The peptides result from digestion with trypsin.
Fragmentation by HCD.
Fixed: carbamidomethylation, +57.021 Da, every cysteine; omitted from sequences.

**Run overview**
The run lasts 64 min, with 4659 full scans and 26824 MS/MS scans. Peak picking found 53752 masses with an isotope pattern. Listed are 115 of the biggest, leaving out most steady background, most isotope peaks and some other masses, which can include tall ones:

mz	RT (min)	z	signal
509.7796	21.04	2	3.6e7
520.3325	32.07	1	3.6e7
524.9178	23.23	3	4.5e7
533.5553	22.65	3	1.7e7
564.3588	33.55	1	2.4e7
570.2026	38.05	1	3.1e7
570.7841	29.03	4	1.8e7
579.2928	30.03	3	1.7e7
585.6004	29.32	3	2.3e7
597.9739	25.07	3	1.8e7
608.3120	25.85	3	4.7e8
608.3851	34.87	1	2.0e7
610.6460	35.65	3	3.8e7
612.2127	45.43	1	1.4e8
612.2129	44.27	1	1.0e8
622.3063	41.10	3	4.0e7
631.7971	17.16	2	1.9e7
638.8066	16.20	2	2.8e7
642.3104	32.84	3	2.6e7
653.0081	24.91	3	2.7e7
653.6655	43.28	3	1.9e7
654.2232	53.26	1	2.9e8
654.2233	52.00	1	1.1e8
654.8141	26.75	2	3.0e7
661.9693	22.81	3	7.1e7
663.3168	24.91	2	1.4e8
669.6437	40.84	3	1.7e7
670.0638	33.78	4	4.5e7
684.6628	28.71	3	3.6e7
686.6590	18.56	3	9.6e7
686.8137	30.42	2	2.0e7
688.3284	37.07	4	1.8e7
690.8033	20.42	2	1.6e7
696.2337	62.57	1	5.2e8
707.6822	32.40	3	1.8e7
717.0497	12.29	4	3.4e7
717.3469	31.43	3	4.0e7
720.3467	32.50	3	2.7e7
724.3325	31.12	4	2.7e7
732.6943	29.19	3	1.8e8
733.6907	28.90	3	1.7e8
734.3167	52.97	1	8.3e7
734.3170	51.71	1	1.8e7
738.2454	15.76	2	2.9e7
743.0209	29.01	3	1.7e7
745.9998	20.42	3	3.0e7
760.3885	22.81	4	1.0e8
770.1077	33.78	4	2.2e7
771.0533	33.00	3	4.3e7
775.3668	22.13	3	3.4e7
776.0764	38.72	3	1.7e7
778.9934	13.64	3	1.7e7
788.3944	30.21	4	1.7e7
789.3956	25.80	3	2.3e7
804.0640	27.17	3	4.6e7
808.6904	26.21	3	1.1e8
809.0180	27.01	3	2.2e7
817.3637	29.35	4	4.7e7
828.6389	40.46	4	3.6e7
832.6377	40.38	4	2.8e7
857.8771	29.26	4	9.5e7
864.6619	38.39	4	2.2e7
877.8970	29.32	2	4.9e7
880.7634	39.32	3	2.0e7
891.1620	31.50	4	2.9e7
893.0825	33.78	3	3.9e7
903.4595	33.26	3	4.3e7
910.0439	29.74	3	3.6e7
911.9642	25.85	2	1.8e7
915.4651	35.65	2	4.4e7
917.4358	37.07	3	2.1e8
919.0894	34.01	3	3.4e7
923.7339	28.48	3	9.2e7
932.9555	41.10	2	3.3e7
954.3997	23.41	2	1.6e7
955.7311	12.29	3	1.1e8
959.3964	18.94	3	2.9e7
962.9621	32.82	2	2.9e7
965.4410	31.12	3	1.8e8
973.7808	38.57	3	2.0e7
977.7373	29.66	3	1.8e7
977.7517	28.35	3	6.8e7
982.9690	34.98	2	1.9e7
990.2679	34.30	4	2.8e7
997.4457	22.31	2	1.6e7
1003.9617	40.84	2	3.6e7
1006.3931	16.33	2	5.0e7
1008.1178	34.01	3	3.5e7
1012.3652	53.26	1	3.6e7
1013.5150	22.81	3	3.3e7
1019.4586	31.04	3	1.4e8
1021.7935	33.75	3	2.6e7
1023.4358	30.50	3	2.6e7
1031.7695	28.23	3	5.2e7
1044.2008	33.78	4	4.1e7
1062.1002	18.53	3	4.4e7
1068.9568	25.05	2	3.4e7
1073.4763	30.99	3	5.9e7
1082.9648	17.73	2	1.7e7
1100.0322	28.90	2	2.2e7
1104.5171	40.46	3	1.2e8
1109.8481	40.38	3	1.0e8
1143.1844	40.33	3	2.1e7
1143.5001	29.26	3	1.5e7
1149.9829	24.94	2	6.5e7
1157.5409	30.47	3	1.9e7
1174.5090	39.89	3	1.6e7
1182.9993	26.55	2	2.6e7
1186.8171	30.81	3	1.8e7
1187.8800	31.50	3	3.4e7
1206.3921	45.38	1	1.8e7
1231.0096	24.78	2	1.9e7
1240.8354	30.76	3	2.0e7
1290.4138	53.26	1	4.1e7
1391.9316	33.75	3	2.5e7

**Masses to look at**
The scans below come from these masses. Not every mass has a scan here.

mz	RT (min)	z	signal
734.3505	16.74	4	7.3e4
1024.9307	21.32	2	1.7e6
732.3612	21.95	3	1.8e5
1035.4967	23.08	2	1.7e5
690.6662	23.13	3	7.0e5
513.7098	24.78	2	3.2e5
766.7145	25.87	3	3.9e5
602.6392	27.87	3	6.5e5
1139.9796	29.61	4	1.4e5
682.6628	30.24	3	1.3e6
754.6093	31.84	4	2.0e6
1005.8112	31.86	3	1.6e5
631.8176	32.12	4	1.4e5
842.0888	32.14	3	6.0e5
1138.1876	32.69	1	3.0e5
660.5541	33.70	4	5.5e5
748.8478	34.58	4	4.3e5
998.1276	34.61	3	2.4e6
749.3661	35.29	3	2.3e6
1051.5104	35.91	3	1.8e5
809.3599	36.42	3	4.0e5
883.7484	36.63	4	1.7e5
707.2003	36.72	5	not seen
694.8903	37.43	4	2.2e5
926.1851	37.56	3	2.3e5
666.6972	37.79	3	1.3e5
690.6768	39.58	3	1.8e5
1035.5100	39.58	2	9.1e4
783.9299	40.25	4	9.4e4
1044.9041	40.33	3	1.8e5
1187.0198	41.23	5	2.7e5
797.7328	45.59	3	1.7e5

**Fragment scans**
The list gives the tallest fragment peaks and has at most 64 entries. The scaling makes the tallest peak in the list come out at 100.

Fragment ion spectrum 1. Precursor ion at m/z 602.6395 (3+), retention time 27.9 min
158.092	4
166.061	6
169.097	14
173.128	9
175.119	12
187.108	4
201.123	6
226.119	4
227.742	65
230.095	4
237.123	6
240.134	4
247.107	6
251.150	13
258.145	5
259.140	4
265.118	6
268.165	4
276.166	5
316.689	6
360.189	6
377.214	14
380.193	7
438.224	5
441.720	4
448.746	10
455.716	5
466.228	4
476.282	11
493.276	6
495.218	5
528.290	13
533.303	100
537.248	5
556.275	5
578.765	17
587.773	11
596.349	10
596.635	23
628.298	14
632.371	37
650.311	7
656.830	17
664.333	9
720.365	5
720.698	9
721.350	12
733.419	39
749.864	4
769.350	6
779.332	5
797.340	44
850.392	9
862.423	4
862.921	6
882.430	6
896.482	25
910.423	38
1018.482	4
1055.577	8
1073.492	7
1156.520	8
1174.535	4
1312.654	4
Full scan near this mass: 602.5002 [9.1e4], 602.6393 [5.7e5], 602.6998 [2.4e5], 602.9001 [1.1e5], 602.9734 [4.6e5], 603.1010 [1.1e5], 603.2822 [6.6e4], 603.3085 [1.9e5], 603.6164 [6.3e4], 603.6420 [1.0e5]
Candidate peptides:
  IHEDSTGGIYTVGVTTR, 99%
Peaks accounted for:
mz,ion
158.092,y(1)-17
173.128,int(TV-28)
175.119,y(1)
201.123,int(TV)
237.123,int(YT-28)
240.134,int(TVG-18)
247.107,int(YT-18)
251.150,b(2)
258.145,int(TVG)
259.140,y(2)-17
265.118,int(YT)
276.166,y(2)
316.689,y(6)^2
360.189,y(3)-17
377.214,y(3)
380.193,b(3)
448.746,y(8)^2
455.716,b(9)^2
476.282,y(4)
495.218,b(4)
533.303,y(5)
537.248,b(10)^2
578.765,b(11)-18^2
587.773,b(11)^2
596.635,parent-18^3
628.298,b(12)-18^2
632.371,y(6)
733.419,y(7)
769.350,a(8)
779.332,b(8)-18
797.340,b(8)
882.430,a(9)
896.482,y(8)
910.423,b(9)
1073.492,b(10)
1156.520,b(11)-18
1174.535,b(11)

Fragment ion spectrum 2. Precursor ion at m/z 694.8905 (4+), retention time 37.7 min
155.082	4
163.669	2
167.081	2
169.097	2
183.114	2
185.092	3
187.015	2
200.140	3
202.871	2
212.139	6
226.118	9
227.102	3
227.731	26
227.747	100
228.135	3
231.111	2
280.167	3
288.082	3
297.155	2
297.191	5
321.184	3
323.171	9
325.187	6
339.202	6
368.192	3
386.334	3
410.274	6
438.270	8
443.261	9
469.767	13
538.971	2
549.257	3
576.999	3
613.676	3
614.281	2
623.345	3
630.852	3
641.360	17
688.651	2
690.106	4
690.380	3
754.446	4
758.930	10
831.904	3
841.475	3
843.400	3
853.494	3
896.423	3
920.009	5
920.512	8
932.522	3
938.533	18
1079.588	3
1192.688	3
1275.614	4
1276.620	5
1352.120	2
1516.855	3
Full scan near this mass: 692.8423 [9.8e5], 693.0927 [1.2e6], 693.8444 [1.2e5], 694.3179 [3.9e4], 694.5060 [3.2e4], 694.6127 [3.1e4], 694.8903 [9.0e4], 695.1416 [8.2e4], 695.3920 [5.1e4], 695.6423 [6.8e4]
Candidate peptides:
  GPAVLPEPLKPQAAFPPQPSLPTPAQK, 90%
Peaks accounted for:
mz,ion
155.082,b(2)
226.118,b(3)
297.155,int(PQA)
297.191,a(4)
321.184,y(6)^2
323.171,int(PPQ)
325.187,b(4)
368.192,int(PQAA)
410.274,a(5)
438.270,b(5)
443.261,y(4)
469.767,y(9)^2
623.345,y(6)-18
630.852,y(12)^2
641.360,y(6)
754.446,y(7)
758.930,b(15)^2
841.475,y(8)
920.009,b(18)^2
920.512,y(9)-18
938.533,y(9)
1516.855,b(15)

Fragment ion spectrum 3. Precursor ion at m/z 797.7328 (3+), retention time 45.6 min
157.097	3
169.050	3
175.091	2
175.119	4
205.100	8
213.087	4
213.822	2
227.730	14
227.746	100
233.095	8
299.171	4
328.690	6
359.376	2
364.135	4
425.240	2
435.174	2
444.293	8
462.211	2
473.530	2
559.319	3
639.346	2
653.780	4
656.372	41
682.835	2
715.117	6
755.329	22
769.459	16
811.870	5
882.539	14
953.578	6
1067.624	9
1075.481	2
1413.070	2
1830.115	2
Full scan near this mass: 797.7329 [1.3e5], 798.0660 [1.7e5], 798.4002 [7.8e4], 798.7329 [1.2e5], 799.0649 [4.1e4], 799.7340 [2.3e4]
Candidate peptides:
  TMMACGGSIQTSVNALIPDVLGR, 99%
Peaks accounted for:
mz,ion
175.119,y(1)
205.100,a(2)
213.087,int(PD)
233.095,b(2)
299.171,int(NAL)
328.690,y(6)^2
364.135,b(3)
425.240,int(IPDV)
435.174,b(4)
444.293,y(4)
559.319,y(5)
639.346,y(6)-17
656.372,y(6)
769.459,y(7)
882.539,y(8)
953.578,y(9)
1067.624,y(10)

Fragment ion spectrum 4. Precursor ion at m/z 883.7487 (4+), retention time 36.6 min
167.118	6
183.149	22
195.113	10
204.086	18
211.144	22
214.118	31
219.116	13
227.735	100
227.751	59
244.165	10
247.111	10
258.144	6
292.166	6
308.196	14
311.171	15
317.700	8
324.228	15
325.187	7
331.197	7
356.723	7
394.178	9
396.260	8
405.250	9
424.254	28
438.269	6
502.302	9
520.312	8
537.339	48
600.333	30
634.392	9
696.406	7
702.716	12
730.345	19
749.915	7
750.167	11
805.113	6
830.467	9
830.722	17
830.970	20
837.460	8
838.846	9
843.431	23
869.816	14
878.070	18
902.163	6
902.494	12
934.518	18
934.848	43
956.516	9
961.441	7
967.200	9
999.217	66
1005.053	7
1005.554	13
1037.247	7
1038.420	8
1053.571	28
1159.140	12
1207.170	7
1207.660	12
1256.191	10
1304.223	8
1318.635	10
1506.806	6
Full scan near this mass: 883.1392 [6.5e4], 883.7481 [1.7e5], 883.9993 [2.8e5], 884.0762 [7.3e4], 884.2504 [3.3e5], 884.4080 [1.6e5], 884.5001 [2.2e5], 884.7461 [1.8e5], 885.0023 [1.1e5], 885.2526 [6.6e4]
Candidate peptides:
  VNPIIPPPPPPPPLPPPQHITGPKPLQDPEVQK, 99%
Peaks accounted for:
mz,ion
214.118,b(2)
258.144,y(2)-17
292.166,int(PPP)
308.196,int(IPP)
311.171,b(3)
324.228,int(PII)
325.187,int(NPI)
396.260,a(4)
405.250,int(IPPP)
424.254,b(4)
438.269,int(NPII)
502.302,int(PPPPL)
520.312,b(5)-17
537.339,b(5)
600.333,y(5)
634.392,b(6)
702.716,y(19)^3
805.113,y(22)^3
830.467,y(31)^4
830.722,y(31)^4 13C
830.970,y(31)^4 13C2
837.460,y(23)^3
843.431,y(7)
869.816,y(24)^3
902.163,y(25)^3
902.494,y(25)^3 13C
934.518,y(26)^3
934.848,y(26)^3 13C
956.516,y(8)
999.217,y(28)^3
1005.053,y(18)^2
1005.554,y(18)^2 13C
1053.571,y(9)
1207.170,y(22)^2
1304.223,y(24)^2

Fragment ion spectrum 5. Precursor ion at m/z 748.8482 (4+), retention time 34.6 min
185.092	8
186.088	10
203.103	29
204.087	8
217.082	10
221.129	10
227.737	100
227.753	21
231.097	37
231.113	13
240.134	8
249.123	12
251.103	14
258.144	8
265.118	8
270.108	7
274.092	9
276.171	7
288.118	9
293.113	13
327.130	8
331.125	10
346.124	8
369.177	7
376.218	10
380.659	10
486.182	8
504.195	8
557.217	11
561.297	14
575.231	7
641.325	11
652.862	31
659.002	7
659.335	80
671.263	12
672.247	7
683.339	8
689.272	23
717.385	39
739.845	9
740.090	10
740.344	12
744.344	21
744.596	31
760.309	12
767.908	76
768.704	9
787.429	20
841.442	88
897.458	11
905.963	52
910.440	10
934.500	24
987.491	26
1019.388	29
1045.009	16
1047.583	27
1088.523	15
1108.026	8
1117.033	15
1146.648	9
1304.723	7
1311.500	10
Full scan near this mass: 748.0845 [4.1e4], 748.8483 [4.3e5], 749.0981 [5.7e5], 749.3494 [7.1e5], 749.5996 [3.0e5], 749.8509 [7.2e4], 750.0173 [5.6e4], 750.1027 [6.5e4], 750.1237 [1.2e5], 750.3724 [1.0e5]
Candidate peptides:
  TEDGTANAGSDYEFTEGTVIFKPGETQK, 99%
Peaks accounted for:
mz,ion
186.088,int(AN)
203.103,a(2)
221.129,int(FT-28)
231.097,b(2)
231.113,int(FT-18)
249.123,int(FT)
258.144,y(2)-17
265.118,int(YE-28)
270.108,int(TEG-18)
276.171,int(FK)
288.118,int(TEG)
293.113,int(YE)
331.125,int(AGSD)
346.124,b(3)
376.218,y(3)
486.182,b(5)-18
504.195,b(5)
557.217,b(6)-18
561.297,y(15)^3
575.231,b(6)
641.325,y(6)-18
652.862,y(12)^2
659.335,y(6)
671.263,b(7)-18
672.247,b(7)-17
689.272,b(7)
717.385,y(13)^2
744.344,parent-18^4
744.596,parent-17^4
760.309,b(8)
767.908,y(14)^2
768.704,y(21)^3
787.429,y(7)
841.442,y(15)^2
897.458,y(16)-17^2
905.963,y(16)^2
934.500,y(8)
987.491,y(17)^2
1019.388,b(11)
1045.009,y(18)^2
1047.583,y(9)
1088.523,y(19)^2
1108.026,y(20)-18^2
1117.033,y(20)^2
1146.648,y(10)
1304.723,y(12)
1311.500,b(13)

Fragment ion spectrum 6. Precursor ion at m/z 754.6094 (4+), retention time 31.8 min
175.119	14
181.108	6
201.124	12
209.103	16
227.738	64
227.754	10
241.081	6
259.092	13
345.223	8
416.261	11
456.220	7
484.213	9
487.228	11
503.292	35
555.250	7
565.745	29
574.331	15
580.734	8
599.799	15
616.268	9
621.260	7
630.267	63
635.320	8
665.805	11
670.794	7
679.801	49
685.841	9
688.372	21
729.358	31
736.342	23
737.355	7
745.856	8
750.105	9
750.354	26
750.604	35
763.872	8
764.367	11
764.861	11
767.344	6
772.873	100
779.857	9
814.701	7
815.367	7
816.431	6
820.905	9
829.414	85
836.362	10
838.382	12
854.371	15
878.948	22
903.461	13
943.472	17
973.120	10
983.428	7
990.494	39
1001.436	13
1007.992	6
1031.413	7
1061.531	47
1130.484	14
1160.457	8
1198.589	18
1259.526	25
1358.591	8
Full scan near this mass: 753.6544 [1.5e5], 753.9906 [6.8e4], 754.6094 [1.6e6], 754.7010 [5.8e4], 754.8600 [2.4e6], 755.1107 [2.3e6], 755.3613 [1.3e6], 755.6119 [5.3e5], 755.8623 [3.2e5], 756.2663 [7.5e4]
Candidate peptides:
  VGGTNHSGGSFEEVLSSTAHASSQNASAGIR, 99%
Peaks accounted for:
mz,ion
175.119,y(1)
181.108,int(AH-28)
201.124,int(LS)
209.103,int(AH)
241.081,int(EE-18)
259.092,int(EE)
345.223,y(3)
416.261,y(4)
503.292,y(5)
565.745,b(12)^2
574.331,y(6)
599.799,y(12)^2
621.260,b(13)-18^2
630.267,b(13)^2
635.320,y(13)^2
670.794,b(14)-18^2
679.801,b(14)^2
685.841,y(14)^2
688.372,y(7)
729.358,y(15)^2
736.342,b(15)^2
750.105,parent-18^4
750.354,parent-18^4 13C
750.604,parent-18^4 13C2
763.872,y(16)-18^2
764.367,y(16)-18^2 13C
767.344,b(9)
772.873,y(16)^2
779.857,b(16)^2
814.701,b(25)^3
816.431,y(8)
820.905,y(17)-17^2
829.414,y(17)^2
836.362,b(10)-18
838.382,b(26)^3
854.371,b(10)
878.948,y(18)^2
903.461,y(9)
943.472,y(19)^2
983.428,b(11)-18
990.494,y(10)
1001.436,b(11)
1007.992,y(20)^2
1061.531,y(11)
1130.484,b(12)
1198.589,y(12)
1259.526,b(13)
1358.591,b(14)

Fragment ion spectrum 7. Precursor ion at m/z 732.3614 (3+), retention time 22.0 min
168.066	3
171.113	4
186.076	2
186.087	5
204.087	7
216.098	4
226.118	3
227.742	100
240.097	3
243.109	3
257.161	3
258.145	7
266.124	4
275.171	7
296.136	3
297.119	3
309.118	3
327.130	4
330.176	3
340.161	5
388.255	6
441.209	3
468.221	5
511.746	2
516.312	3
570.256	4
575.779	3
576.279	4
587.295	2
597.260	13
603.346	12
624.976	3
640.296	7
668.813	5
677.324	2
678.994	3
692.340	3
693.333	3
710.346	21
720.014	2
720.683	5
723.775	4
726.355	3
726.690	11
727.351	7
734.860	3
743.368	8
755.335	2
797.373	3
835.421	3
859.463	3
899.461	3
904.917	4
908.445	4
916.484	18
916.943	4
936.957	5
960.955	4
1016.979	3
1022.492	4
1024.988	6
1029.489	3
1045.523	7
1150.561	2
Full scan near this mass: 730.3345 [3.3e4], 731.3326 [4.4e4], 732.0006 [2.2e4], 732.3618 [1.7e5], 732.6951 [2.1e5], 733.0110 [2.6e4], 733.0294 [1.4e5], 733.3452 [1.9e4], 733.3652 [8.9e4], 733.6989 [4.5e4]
Candidate peptides:
  TTHQELPTGGQEGQQSQLQK, 99%
Peaks accounted for:
mz,ion
186.087,int(GQ)
216.098,int(QS)
243.109,int(GGQ)
257.161,y(2)-18
258.145,y(2)-17
266.124,int(HQ)
275.171,y(2)
340.161,b(3)
388.255,y(3)
441.209,int(PTGGQ)
468.221,b(4)
511.746,b(10)^2
516.312,y(4)
575.779,b(11)^2
576.279,b(11)^2 13C
587.295,y(10)^2
597.260,b(5)
603.346,y(5)
640.296,b(12)^2
668.813,b(13)^2
692.340,b(6)-18
710.346,b(6)
726.355,parent-18^3
726.690,parent-17^3
734.860,y(14)-17^2
743.368,y(14)^2
859.463,y(7)
899.461,y(8)-17
908.445,b(8)
916.484,y(8)
960.955,b(18)^2
1022.492,b(10)
1024.988,b(19)^2
1045.523,y(9)
1150.561,b(11)

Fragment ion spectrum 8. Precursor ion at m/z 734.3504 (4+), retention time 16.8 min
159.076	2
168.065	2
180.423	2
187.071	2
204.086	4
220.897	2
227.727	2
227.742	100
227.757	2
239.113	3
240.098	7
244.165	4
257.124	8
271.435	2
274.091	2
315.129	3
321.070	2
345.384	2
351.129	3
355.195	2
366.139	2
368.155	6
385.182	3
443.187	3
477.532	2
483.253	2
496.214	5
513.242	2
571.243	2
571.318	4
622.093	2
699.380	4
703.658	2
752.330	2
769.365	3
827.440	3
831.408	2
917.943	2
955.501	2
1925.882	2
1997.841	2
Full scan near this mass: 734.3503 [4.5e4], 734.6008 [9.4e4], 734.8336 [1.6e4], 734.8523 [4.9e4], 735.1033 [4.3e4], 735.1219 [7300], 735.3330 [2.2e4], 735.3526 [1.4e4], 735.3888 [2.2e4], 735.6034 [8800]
Candidate peptides:
  DAQQQQQQQQQQQQQQQQQAQQPK, 90%
Peaks accounted for:
mz,ion
159.076,a(2)
187.071,b(2)
244.165,y(2)
315.129,b(3)
355.195,y(3)-17
443.187,b(4)
483.253,y(4)-17
571.243,b(5)
571.318,y(5)
699.380,y(6)
827.440,y(7)
917.943,y(15)-17^2
955.501,y(8)

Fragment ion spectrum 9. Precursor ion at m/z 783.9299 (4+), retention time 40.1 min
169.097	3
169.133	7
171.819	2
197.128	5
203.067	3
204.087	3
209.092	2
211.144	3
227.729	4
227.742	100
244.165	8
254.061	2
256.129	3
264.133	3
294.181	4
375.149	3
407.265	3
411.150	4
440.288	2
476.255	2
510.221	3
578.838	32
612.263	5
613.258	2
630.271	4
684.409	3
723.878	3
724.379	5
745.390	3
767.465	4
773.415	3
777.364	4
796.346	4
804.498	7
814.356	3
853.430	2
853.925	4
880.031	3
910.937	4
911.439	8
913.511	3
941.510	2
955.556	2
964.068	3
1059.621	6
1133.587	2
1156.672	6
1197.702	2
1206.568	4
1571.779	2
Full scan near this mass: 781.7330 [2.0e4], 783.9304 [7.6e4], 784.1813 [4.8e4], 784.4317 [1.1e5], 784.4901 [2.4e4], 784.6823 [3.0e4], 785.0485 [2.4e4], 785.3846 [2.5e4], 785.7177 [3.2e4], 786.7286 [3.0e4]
Candidate peptides:
  SADTPSAPSPPPTPAPVPVPLPPSAPAPVPVPK, 90%
Peaks accounted for:
mz,ion
244.165,y(2)
256.129,int(PSA)
294.181,int(PVP)
375.149,b(4)
407.265,int(PVPL)
440.288,y(4)
578.838,y(12)^2
612.263,b(7)-18
630.271,b(7)
796.346,b(9)-18
804.498,y(8)
814.356,b(9)
880.031,y(18)^2
955.556,y(20)-17^2
964.068,y(20)^2
1059.621,y(11)
1156.672,y(12)
1206.568,b(13)

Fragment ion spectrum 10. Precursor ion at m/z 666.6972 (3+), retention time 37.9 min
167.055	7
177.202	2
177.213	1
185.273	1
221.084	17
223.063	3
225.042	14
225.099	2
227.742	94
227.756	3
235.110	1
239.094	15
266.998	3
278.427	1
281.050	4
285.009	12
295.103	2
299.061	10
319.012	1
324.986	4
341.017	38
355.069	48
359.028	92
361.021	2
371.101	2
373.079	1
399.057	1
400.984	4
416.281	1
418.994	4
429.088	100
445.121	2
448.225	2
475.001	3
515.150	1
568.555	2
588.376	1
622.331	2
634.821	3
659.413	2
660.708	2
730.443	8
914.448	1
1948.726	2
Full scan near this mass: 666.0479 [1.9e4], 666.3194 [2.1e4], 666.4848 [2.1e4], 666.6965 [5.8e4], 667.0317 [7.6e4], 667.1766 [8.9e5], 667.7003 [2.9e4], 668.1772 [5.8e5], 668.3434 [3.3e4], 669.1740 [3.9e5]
Candidate peptides:
  SHLGGAVFSGAGNIAAATGLVK, 90%
Peaks accounted for:
mz,ion
225.099,b(2)
416.281,y(4)
448.225,b(10)-18^2
588.376,y(6)
622.331,b(7)
634.821,b(14)^2
659.413,y(7)
730.443,y(8)

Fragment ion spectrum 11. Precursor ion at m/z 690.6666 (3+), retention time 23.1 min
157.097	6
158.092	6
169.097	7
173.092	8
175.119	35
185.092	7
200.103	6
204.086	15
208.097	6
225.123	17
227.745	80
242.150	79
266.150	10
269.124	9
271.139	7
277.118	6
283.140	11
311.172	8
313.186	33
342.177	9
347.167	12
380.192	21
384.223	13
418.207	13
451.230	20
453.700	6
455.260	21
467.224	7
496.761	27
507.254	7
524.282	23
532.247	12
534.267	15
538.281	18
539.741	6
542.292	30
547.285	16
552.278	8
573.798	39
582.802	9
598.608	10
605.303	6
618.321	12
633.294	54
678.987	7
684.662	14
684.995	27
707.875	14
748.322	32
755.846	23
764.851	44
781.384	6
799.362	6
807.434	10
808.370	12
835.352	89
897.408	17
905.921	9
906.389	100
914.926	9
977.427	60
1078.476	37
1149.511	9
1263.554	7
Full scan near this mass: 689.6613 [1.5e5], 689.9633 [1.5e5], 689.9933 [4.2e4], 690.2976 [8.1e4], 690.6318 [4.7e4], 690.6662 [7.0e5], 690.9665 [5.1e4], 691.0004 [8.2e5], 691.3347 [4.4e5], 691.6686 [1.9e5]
Candidate peptides:
  IQAAASPPANATAASDTNAGDR, 99%
Peaks accounted for:
mz,ion
157.097,int(SP-28)
158.092,y(1)-17
169.097,int(PA)
173.092,int(AT)
175.119,y(1)
185.092,int(SP)
200.103,int(QA)
225.123,b(2)-17
242.150,b(2)
266.150,int(PPA)
271.139,int(QAA)
283.140,int(PAN)
313.186,b(3)
342.177,int(QAAA)
347.167,y(3)
380.192,int(PPAN)
384.223,b(4)
418.207,y(4)
451.230,int(PPANA)
453.700,y(9)^2
455.260,b(5)
524.282,b(6)-18
532.247,y(5)
539.741,y(11)^2
542.292,b(6)
552.278,int(PPANAT)
633.294,y(6)
684.662,parent-18^3
684.995,parent-17^3
748.322,y(7)
755.846,y(16)-18^2
764.851,y(16)^2
799.362,y(17)-18^2
807.434,b(9)
808.370,y(17)^2
835.352,y(8)
905.921,y(20)-18^2
906.389,y(9)
914.926,y(20)^2
977.427,y(10)
1078.476,y(11)
1149.511,y(12)
1263.554,y(13)

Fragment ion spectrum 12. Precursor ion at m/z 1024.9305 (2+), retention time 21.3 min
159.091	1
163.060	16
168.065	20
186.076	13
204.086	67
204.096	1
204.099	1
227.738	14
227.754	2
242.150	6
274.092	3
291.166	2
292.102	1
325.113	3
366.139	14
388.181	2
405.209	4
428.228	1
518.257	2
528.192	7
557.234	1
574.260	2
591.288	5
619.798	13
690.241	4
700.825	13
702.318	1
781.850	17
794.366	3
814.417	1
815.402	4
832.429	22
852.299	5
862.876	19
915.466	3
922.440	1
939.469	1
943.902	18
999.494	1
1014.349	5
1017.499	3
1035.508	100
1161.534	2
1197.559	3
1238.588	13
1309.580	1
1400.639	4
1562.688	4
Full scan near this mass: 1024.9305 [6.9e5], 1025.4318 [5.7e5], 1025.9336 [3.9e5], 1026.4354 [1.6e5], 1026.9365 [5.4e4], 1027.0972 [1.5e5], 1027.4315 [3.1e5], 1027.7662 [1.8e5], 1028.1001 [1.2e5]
Candidate peptides:
  LQWNGSK with an N-glycan of about 1216 Da, composition not settled, 90%
Peaks accounted for:
mz,ion
159.091,W immonium
168.065,HexNAc-2H2O oxonium
186.076,HexNAc-H2O oxonium
204.086,HexNAc oxonium
242.150,b(2)
291.166,y(3)
366.139,HexHexNAc oxonium
388.181,y(4)-17
405.209,y(4)
428.228,b(3)
518.257,Y1^2
528.192,Hex2HexNAc oxonium
574.260,y(5)-17
591.288,y(5)
619.798,Y2^2
700.825,Y3^2
702.318,y(6)-17
781.850,Y4^2
832.429,Y0
862.876,Y5^2
1035.508,Y1
1238.588,Y2
1400.639,Y3
1562.688,Y4

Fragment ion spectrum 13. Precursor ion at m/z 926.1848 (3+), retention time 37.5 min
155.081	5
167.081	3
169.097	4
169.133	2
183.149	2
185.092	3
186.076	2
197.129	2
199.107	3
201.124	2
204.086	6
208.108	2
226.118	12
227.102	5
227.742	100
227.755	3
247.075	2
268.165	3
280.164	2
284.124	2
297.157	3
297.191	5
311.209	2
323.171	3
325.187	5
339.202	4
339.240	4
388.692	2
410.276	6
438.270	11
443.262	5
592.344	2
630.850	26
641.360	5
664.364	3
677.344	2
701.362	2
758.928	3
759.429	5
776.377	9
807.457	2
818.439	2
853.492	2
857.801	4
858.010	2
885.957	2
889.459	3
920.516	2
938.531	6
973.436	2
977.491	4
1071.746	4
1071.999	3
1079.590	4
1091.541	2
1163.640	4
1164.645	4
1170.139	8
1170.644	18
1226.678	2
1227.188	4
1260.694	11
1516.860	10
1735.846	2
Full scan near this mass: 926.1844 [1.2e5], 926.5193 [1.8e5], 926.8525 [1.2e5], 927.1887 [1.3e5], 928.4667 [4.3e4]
Same neutral mass as scan 2, in a different charge state and at about the same time. The peaks in common include that scan's b(4), b(5), b(15), b(15)^2, y(4), y(6), y(9) and y(12)^2.
Candidate peptides:
  GPAVLPEPLKPQAAFPPQPSLPTPAQK, 90%
Peaks accounted for:
mz,ion
155.081,b(2)
208.108,b(3)-18
226.118,b(3)
268.165,int(PAV)
297.157,int(PQA)
297.191,a(4)
323.171,int(PPQ)
325.187,b(4)
339.240,int(PLK)
410.276,a(5)
438.270,b(5)
443.262,y(4)
630.850,y(12)^2
641.360,y(6)
664.364,b(7)
758.928,b(15)^2
759.429,b(15)^2 13C
807.457,b(16)^2
920.516,parent-17^3
938.531,y(9)
1163.640,y(11)
1164.645,y(11) 13C
1170.139,y(22)^2
1170.644,y(22)^2 13C
1226.678,y(23)^2
1227.188,y(23)^2 13C
1260.694,y(12)
1516.860,b(15)

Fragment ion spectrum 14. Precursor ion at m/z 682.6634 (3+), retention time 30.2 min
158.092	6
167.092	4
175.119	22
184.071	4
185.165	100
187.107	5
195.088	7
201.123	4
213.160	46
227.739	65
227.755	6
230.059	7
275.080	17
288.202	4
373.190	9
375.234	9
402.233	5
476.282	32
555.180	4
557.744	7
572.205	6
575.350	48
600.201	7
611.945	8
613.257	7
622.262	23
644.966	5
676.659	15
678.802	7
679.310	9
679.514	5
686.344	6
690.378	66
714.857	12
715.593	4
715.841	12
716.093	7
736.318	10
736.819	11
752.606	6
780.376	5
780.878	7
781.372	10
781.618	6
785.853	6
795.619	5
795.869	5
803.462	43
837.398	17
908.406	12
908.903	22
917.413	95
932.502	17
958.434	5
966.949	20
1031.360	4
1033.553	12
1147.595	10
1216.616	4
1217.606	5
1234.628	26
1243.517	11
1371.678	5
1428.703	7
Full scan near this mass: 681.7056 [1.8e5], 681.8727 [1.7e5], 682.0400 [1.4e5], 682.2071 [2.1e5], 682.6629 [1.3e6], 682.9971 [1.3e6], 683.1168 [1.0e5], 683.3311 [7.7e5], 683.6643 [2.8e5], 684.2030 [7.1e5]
Candidate peptides:
  IVCNMGHSNTEIDVTSLR, 99%
Peaks accounted for:
mz,ion
158.092,y(1)-17
167.092,int(GH-28)
175.119,y(1)
185.165,a(2)
195.088,int(GH)
201.123,int(VT)
213.160,b(2)
275.080,int(CN)
288.202,y(2)
373.190,b(3)
375.234,y(3)
402.233,y(7)^2
476.282,y(4)
557.744,b(10)^2
575.350,y(5)
611.945,y(16)^3
613.257,b(11)-18^2
622.262,b(11)^2
644.966,y(17)^3
676.659,parent-18^3
678.802,b(12)^2
679.310,b(12)^2 13C
686.344,y(12)^2
690.378,y(6)
714.857,y(13)^2
736.318,b(13)^2
736.819,b(13)^2 13C
780.376,y(14)^2
780.878,y(14)^2 13C
785.853,b(14)^2
803.462,y(7)
837.398,y(15)^2
908.406,y(16)-18^2
908.903,y(16)-17^2
917.413,y(16)^2
932.502,y(8)
958.434,y(17)-17^2
966.949,y(17)^2
1033.553,y(9)
1147.595,y(10)
1216.616,y(11)-18
1217.606,y(11)-17
1234.628,y(11)
1243.517,b(11)
1371.678,y(12)
1428.703,y(13)

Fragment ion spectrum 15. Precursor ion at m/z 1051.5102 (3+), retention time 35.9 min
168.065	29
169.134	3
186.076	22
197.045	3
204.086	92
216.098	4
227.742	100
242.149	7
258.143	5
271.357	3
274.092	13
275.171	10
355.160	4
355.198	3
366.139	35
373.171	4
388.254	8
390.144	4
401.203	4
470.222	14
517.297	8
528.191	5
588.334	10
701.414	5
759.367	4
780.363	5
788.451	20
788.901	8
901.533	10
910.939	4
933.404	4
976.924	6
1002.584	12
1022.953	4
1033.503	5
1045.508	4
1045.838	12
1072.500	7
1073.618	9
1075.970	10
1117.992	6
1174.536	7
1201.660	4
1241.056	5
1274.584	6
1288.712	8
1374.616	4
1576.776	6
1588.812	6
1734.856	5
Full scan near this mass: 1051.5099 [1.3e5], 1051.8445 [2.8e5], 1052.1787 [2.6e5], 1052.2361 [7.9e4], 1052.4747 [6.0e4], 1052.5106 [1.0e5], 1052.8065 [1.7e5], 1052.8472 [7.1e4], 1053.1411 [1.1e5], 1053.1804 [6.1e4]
Candidate peptides:
  LPSSSTWGQQSNTTTCQSQATLSLAEIQK, 99%
Peaks accounted for:
mz,ion
258.143,y(2)-17
275.171,y(2)
388.254,y(3)
390.144,int(TCQ)
401.203,int(SLAE)
517.297,y(4)
588.334,y(5)
701.414,y(6)
759.367,b(7)
788.451,y(7)
788.901,y(14)^2
901.533,y(8)
1002.584,y(9)
1045.508,parent-18^3
1045.838,parent-17^3
1072.500,b(10)
1073.618,y(10)
1288.712,y(12)
1374.616,b(13)

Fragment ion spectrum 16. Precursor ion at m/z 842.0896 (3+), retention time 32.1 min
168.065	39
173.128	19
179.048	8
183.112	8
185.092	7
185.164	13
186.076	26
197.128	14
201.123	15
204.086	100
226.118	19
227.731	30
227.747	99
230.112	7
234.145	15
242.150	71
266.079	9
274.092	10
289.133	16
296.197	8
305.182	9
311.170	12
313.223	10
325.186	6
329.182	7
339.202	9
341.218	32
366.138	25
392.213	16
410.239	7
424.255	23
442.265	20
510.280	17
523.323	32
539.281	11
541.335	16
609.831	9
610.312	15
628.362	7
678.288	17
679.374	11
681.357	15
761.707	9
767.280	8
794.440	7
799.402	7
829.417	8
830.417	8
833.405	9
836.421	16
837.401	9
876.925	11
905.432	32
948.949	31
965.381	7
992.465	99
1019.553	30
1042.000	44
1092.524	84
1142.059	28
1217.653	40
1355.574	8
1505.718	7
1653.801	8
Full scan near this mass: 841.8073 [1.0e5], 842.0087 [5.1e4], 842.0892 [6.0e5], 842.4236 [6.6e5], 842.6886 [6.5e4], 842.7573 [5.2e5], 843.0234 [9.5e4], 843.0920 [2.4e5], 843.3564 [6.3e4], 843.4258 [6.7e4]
Candidate peptides:
  GAIVTVSSGSCCKPTPQLAAFSASK, 99%
Peaks accounted for:
mz,ion
173.128,int(VT-28)
183.112,int(VT-18)
201.123,int(VT)
226.118,int(PQ)
234.145,y(2)
242.150,b(3)
289.133,int(CK)
305.182,y(3)
313.223,a(4)
339.202,int(PQL)
341.218,b(4)
392.213,y(4)
410.239,int(PQLA)
424.255,b(5)-18
442.265,b(5)
510.280,y(10)^2
523.323,b(6)-18
539.281,y(5)
541.335,b(6)
628.362,b(7)
681.357,y(7)
761.707,y(22)^3
794.440,y(8)
799.402,y(23)^3
833.405,y(15)^2
836.421,parent-17^3
876.925,y(16)^2
905.432,y(17)^2
948.949,y(18)^2
992.465,y(19)^2
1019.553,y(10)
1042.000,y(20)^2
1092.524,y(21)^2
1142.059,y(22)^2
1217.653,y(12)
1505.718,b(15)

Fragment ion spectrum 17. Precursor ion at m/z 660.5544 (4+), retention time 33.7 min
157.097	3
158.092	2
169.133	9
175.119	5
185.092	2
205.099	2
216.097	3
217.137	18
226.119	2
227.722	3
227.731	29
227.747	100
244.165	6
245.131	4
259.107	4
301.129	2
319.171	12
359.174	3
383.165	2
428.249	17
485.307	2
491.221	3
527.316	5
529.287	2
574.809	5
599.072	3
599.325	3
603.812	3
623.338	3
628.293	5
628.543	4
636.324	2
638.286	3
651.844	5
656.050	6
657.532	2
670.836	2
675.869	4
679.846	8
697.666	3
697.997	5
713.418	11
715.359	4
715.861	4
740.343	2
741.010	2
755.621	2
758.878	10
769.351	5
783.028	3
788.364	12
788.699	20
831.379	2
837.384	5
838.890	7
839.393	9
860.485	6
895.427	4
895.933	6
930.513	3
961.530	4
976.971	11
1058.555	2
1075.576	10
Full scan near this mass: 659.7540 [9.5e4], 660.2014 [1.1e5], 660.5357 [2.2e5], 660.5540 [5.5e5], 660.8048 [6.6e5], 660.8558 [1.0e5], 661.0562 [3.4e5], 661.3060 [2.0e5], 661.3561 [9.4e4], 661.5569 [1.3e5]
Candidate peptides:
  (ac)-SFGSEHYLCSASSYRKVFGDGSR, 99%
Peaks accounted for:
mz,ion
158.092,y(1)-17
175.119,y(1)
259.107,b(2)-18
319.171,y(3)
491.221,y(5)
628.293,y(22)^4
628.543,y(22)^4 13C
636.324,y(11)^2
638.286,y(6)
656.050,parent-18^4
670.836,y(12)-18^2
679.846,y(12)^2
715.359,y(13)^2
715.861,y(13)^2 13C
740.343,y(19)^3
758.878,y(14)^2
769.351,y(20)^3
788.364,y(21)^3
788.699,y(21)^3 13C
837.384,y(22)^3
838.890,y(15)^2
839.393,y(15)^2 13C
895.427,y(16)^2
895.933,y(16)^2 13C
976.971,y(17)^2

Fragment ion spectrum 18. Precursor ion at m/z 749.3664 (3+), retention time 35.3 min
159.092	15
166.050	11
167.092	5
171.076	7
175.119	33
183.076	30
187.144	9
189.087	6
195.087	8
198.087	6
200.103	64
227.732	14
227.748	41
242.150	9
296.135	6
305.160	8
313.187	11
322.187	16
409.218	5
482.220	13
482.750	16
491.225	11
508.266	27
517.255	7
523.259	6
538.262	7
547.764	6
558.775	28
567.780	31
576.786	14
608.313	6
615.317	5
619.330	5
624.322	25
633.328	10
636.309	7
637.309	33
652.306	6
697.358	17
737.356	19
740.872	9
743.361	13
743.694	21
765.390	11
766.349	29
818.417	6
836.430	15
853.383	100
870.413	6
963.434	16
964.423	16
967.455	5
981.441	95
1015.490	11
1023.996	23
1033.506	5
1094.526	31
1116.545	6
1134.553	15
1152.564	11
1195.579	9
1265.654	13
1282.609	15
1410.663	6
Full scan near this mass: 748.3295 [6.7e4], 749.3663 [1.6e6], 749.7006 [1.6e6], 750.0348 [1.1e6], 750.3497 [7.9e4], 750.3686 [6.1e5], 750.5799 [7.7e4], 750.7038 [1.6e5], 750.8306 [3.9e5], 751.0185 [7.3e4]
Candidate peptides:
  AQLEGHTVQSTLQSEEWFR, 99%
Peaks accounted for:
mz,ion
159.092,W immonium
167.092,int(GH-28)
171.076,int(ST-18)
175.119,y(1)
183.076,b(2)-17
189.087,int(ST)
195.087,int(GH)
200.103,b(2)
242.150,int(QL)
296.135,int(GHT)
305.160,y(2)-17
313.187,b(3)
322.187,y(2)
482.220,b(5)-17
482.750,b(9)^2
491.225,y(7)^2
508.266,y(3)
517.255,b(10)-18^2
547.764,y(8)^2
567.780,b(11)-18^2
576.786,b(11)^2
608.313,a(6)
624.322,b(12)-18^2
633.328,b(12)^2
636.309,b(6)
637.309,y(4)
697.358,b(13)^2
737.356,b(7)
740.872,b(14)^2
743.361,parent-18^3
743.694,parent-17^3
766.349,y(5)
818.417,b(8)-18
836.430,b(8)
853.383,y(6)
963.434,y(7)-18
964.423,y(7)-17
967.455,y(16)^2
981.441,y(7)
1015.490,y(17)-17^2
1023.996,y(17)^2
1033.506,b(10)-18
1094.526,y(8)
1134.553,b(11)-18
1152.564,b(11)
1195.579,y(9)
1265.654,b(12)
1282.609,y(10)
1410.663,y(11)

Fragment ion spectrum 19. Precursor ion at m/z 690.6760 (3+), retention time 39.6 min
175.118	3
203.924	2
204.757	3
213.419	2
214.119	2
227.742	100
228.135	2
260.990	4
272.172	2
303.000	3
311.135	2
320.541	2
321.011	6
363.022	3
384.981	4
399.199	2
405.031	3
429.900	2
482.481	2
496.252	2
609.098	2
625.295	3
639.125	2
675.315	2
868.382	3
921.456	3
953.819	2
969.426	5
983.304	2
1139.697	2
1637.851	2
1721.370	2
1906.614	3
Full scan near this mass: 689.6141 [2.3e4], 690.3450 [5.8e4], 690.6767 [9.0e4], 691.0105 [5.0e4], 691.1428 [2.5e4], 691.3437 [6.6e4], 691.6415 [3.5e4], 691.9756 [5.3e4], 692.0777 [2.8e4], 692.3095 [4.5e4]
Candidate peptides:
  GAQAAIVVYDITNEESFSR, 90%
Peaks accounted for:
mz,ion
175.118,y(1)
311.135,b(4)-17
399.199,b(5)
496.252,y(4)
625.295,y(5)
868.382,y(7)
969.426,y(8)

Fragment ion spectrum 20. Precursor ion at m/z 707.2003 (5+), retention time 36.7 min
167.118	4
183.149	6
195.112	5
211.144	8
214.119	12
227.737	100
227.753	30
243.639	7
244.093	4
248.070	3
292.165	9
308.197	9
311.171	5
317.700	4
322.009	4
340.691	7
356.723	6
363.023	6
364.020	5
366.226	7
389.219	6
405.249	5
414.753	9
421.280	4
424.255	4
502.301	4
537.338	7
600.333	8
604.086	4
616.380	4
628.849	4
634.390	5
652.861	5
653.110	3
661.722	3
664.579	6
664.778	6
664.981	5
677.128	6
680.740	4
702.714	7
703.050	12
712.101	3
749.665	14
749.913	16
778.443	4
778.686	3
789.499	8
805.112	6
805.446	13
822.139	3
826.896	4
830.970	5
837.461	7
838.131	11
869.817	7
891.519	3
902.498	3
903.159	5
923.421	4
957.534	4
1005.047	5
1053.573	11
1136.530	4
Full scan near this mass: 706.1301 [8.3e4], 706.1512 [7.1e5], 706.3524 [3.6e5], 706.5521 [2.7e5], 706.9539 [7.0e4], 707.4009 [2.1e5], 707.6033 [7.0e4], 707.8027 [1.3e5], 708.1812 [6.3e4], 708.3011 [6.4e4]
Same neutral mass as scan 4, at another charge and at about the same time. The peaks in common include scan 4's b(5), b(6), y(5), y(18)^2, y(19)^3, y(22)^3, y(23)^3 and y(24)^3.
Candidate peptides:
  VNPIIPPPPPPPPLPPPQHITGPKPLQDPEVQK, 90%
Peaks accounted for:
mz,ion
214.119,b(2)
311.171,b(3)
424.255,b(4)
537.338,b(5)
600.333,y(5)
616.380,b(6)-18
634.390,b(6)
664.579,y(31)^5
664.778,y(31)^5 13C
664.981,y(31)^5 13C2
702.714,y(19)^3
703.050,y(19)^3 13C
805.112,y(22)^3
805.446,y(22)^3 13C
837.461,y(23)^3
869.817,y(24)^3
1005.047,y(18)^2

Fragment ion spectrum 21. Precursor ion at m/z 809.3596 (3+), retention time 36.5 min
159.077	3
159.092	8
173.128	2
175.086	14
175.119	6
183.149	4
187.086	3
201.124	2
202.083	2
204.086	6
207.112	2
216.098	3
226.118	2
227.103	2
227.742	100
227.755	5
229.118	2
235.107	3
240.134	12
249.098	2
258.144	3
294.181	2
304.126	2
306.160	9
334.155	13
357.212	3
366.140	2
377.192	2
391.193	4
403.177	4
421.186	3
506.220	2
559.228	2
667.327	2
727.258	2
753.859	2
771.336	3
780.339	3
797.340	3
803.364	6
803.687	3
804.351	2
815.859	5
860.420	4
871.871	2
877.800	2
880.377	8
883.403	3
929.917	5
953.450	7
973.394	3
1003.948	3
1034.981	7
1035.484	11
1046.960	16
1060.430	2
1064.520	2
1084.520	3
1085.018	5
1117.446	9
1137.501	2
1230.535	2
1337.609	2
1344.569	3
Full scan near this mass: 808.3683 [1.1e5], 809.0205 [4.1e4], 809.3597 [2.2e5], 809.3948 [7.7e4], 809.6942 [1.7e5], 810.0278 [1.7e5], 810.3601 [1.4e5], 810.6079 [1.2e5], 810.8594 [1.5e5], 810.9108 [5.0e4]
Candidate peptides:
  FWSFVEASQNIGSSDQHDTDR, 99%
Peaks accounted for:
mz,ion
159.092,W immonium
175.119,y(1)
240.134,int(IGS-18)
258.144,int(IGS)
306.160,a(2)
334.155,b(2)
391.193,y(3)
403.177,b(3)-18
421.186,b(3)
506.220,y(4)
559.228,y(10)^2
667.327,b(5)
771.336,y(6)
780.339,y(14)^2
803.364,parent-18^3
803.687,parent-17^3
815.859,y(15)^2
871.871,y(16)-17^2
880.377,y(16)^2
929.917,y(17)^2
973.394,y(8)
1046.960,y(19)^2
1060.430,y(9)
1117.446,y(10)
1230.535,y(11)
1344.569,y(12)

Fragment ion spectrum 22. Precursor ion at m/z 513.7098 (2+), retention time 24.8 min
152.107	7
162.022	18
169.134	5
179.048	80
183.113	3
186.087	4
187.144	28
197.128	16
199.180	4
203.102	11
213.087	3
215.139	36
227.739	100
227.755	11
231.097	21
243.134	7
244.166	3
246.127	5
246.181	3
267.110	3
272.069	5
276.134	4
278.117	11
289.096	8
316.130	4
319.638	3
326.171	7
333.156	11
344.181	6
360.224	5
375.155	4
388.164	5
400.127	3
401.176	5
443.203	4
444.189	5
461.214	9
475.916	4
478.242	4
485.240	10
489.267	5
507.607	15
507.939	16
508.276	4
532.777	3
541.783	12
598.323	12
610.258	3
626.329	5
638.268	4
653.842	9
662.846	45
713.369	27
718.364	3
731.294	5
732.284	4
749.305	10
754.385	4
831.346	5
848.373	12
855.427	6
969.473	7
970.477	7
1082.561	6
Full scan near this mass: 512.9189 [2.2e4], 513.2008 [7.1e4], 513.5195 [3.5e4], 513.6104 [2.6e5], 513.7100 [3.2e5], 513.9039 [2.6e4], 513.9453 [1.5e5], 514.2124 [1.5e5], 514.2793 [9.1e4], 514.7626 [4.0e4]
Candidate peptides:
  QGFQCQVC, 99%
Peaks accounted for:
mz,ion
179.048,y(1)
186.087,b(2)
278.117,y(2)
316.130,b(3)-17
333.156,b(3)
388.164,y(3)-18
443.203,b(4)-18
444.189,b(4)-17
461.214,b(4)
731.294,b(6)-18
749.305,b(6)
831.346,b(7)-17
848.373,b(7)

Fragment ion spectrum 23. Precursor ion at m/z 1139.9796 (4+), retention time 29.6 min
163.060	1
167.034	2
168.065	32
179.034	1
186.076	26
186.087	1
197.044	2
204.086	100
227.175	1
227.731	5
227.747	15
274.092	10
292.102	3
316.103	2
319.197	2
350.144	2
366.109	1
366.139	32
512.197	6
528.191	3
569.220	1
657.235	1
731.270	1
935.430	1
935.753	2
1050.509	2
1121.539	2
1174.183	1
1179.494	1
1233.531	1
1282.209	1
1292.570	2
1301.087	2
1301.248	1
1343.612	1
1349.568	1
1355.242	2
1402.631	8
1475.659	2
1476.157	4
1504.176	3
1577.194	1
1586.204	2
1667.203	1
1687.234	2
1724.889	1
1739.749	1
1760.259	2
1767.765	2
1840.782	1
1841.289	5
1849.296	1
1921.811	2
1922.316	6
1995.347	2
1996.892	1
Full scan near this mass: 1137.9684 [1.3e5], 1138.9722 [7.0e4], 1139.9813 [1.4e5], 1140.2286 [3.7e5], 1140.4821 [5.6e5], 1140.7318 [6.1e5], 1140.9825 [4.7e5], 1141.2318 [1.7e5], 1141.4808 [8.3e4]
Candidate peptides: no reliable match

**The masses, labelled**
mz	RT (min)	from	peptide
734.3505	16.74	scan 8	DAQQQQQQQQQQQQQQQQQAQQPK
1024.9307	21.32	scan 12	LQWNGSK plus an N-glycan near 1216 Da; its composition is open
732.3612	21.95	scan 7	TTHQELPTGGQEGQQSQLQK
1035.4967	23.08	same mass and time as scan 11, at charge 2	IQAAASPPANATAASDTNAGDR
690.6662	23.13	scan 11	IQAAASPPANATAASDTNAGDR
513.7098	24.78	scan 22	QGFQCQVC
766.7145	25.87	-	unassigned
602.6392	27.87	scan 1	IHEDSTGGIYTVGVTTR
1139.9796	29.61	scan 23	unassigned
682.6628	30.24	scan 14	IVCNMGHSNTEIDVTSLR
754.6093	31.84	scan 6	VGGTNHSGGSFEEVLSSTAHASSQNASAGIR
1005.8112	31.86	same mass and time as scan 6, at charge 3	VGGTNHSGGSFEEVLSSTAHASSQNASAGIR
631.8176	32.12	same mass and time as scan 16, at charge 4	GAIVTVSSGSCCKPTPQLAAFSASK
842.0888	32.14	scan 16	GAIVTVSSGSCCKPTPQLAAFSASK
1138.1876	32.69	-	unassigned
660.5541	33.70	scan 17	(ac)-SFGSEHYLCSASSYRKVFGDGSR
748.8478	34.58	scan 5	TEDGTANAGSDYEFTEGTVIFKPGETQK
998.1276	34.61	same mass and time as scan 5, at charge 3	TEDGTANAGSDYEFTEGTVIFKPGETQK
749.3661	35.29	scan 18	AQLEGHTVQSTLQSEEWFR
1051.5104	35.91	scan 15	LPSSSTWGQQSNTTTCQSQATLSLAEIQK
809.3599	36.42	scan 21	FWSFVEASQNIGSSDQHDTDR
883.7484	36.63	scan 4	VNPIIPPPPPPPPLPPPQHITGPKPLQDPEVQK
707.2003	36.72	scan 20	VNPIIPPPPPPPPLPPPQHITGPKPLQDPEVQK
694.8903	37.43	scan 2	GPAVLPEPLKPQAAFPPQPSLPTPAQK
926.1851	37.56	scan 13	GPAVLPEPLKPQAAFPPQPSLPTPAQK
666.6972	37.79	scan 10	SHLGGAVFSGAGNIAAATGLVK
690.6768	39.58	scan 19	GAQAAIVVYDITNEESFSR
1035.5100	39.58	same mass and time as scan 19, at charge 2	GAQAAIVVYDITNEESFSR
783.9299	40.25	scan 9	SADTPSAPSPPPTPAPVPVPLPPSAPAPVPVPK
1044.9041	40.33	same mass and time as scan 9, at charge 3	SADTPSAPSPPPTPAPVPVPLPPSAPAPVPVPK
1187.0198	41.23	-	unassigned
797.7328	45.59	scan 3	TMMACGGSIQTSVNALIPDVLGR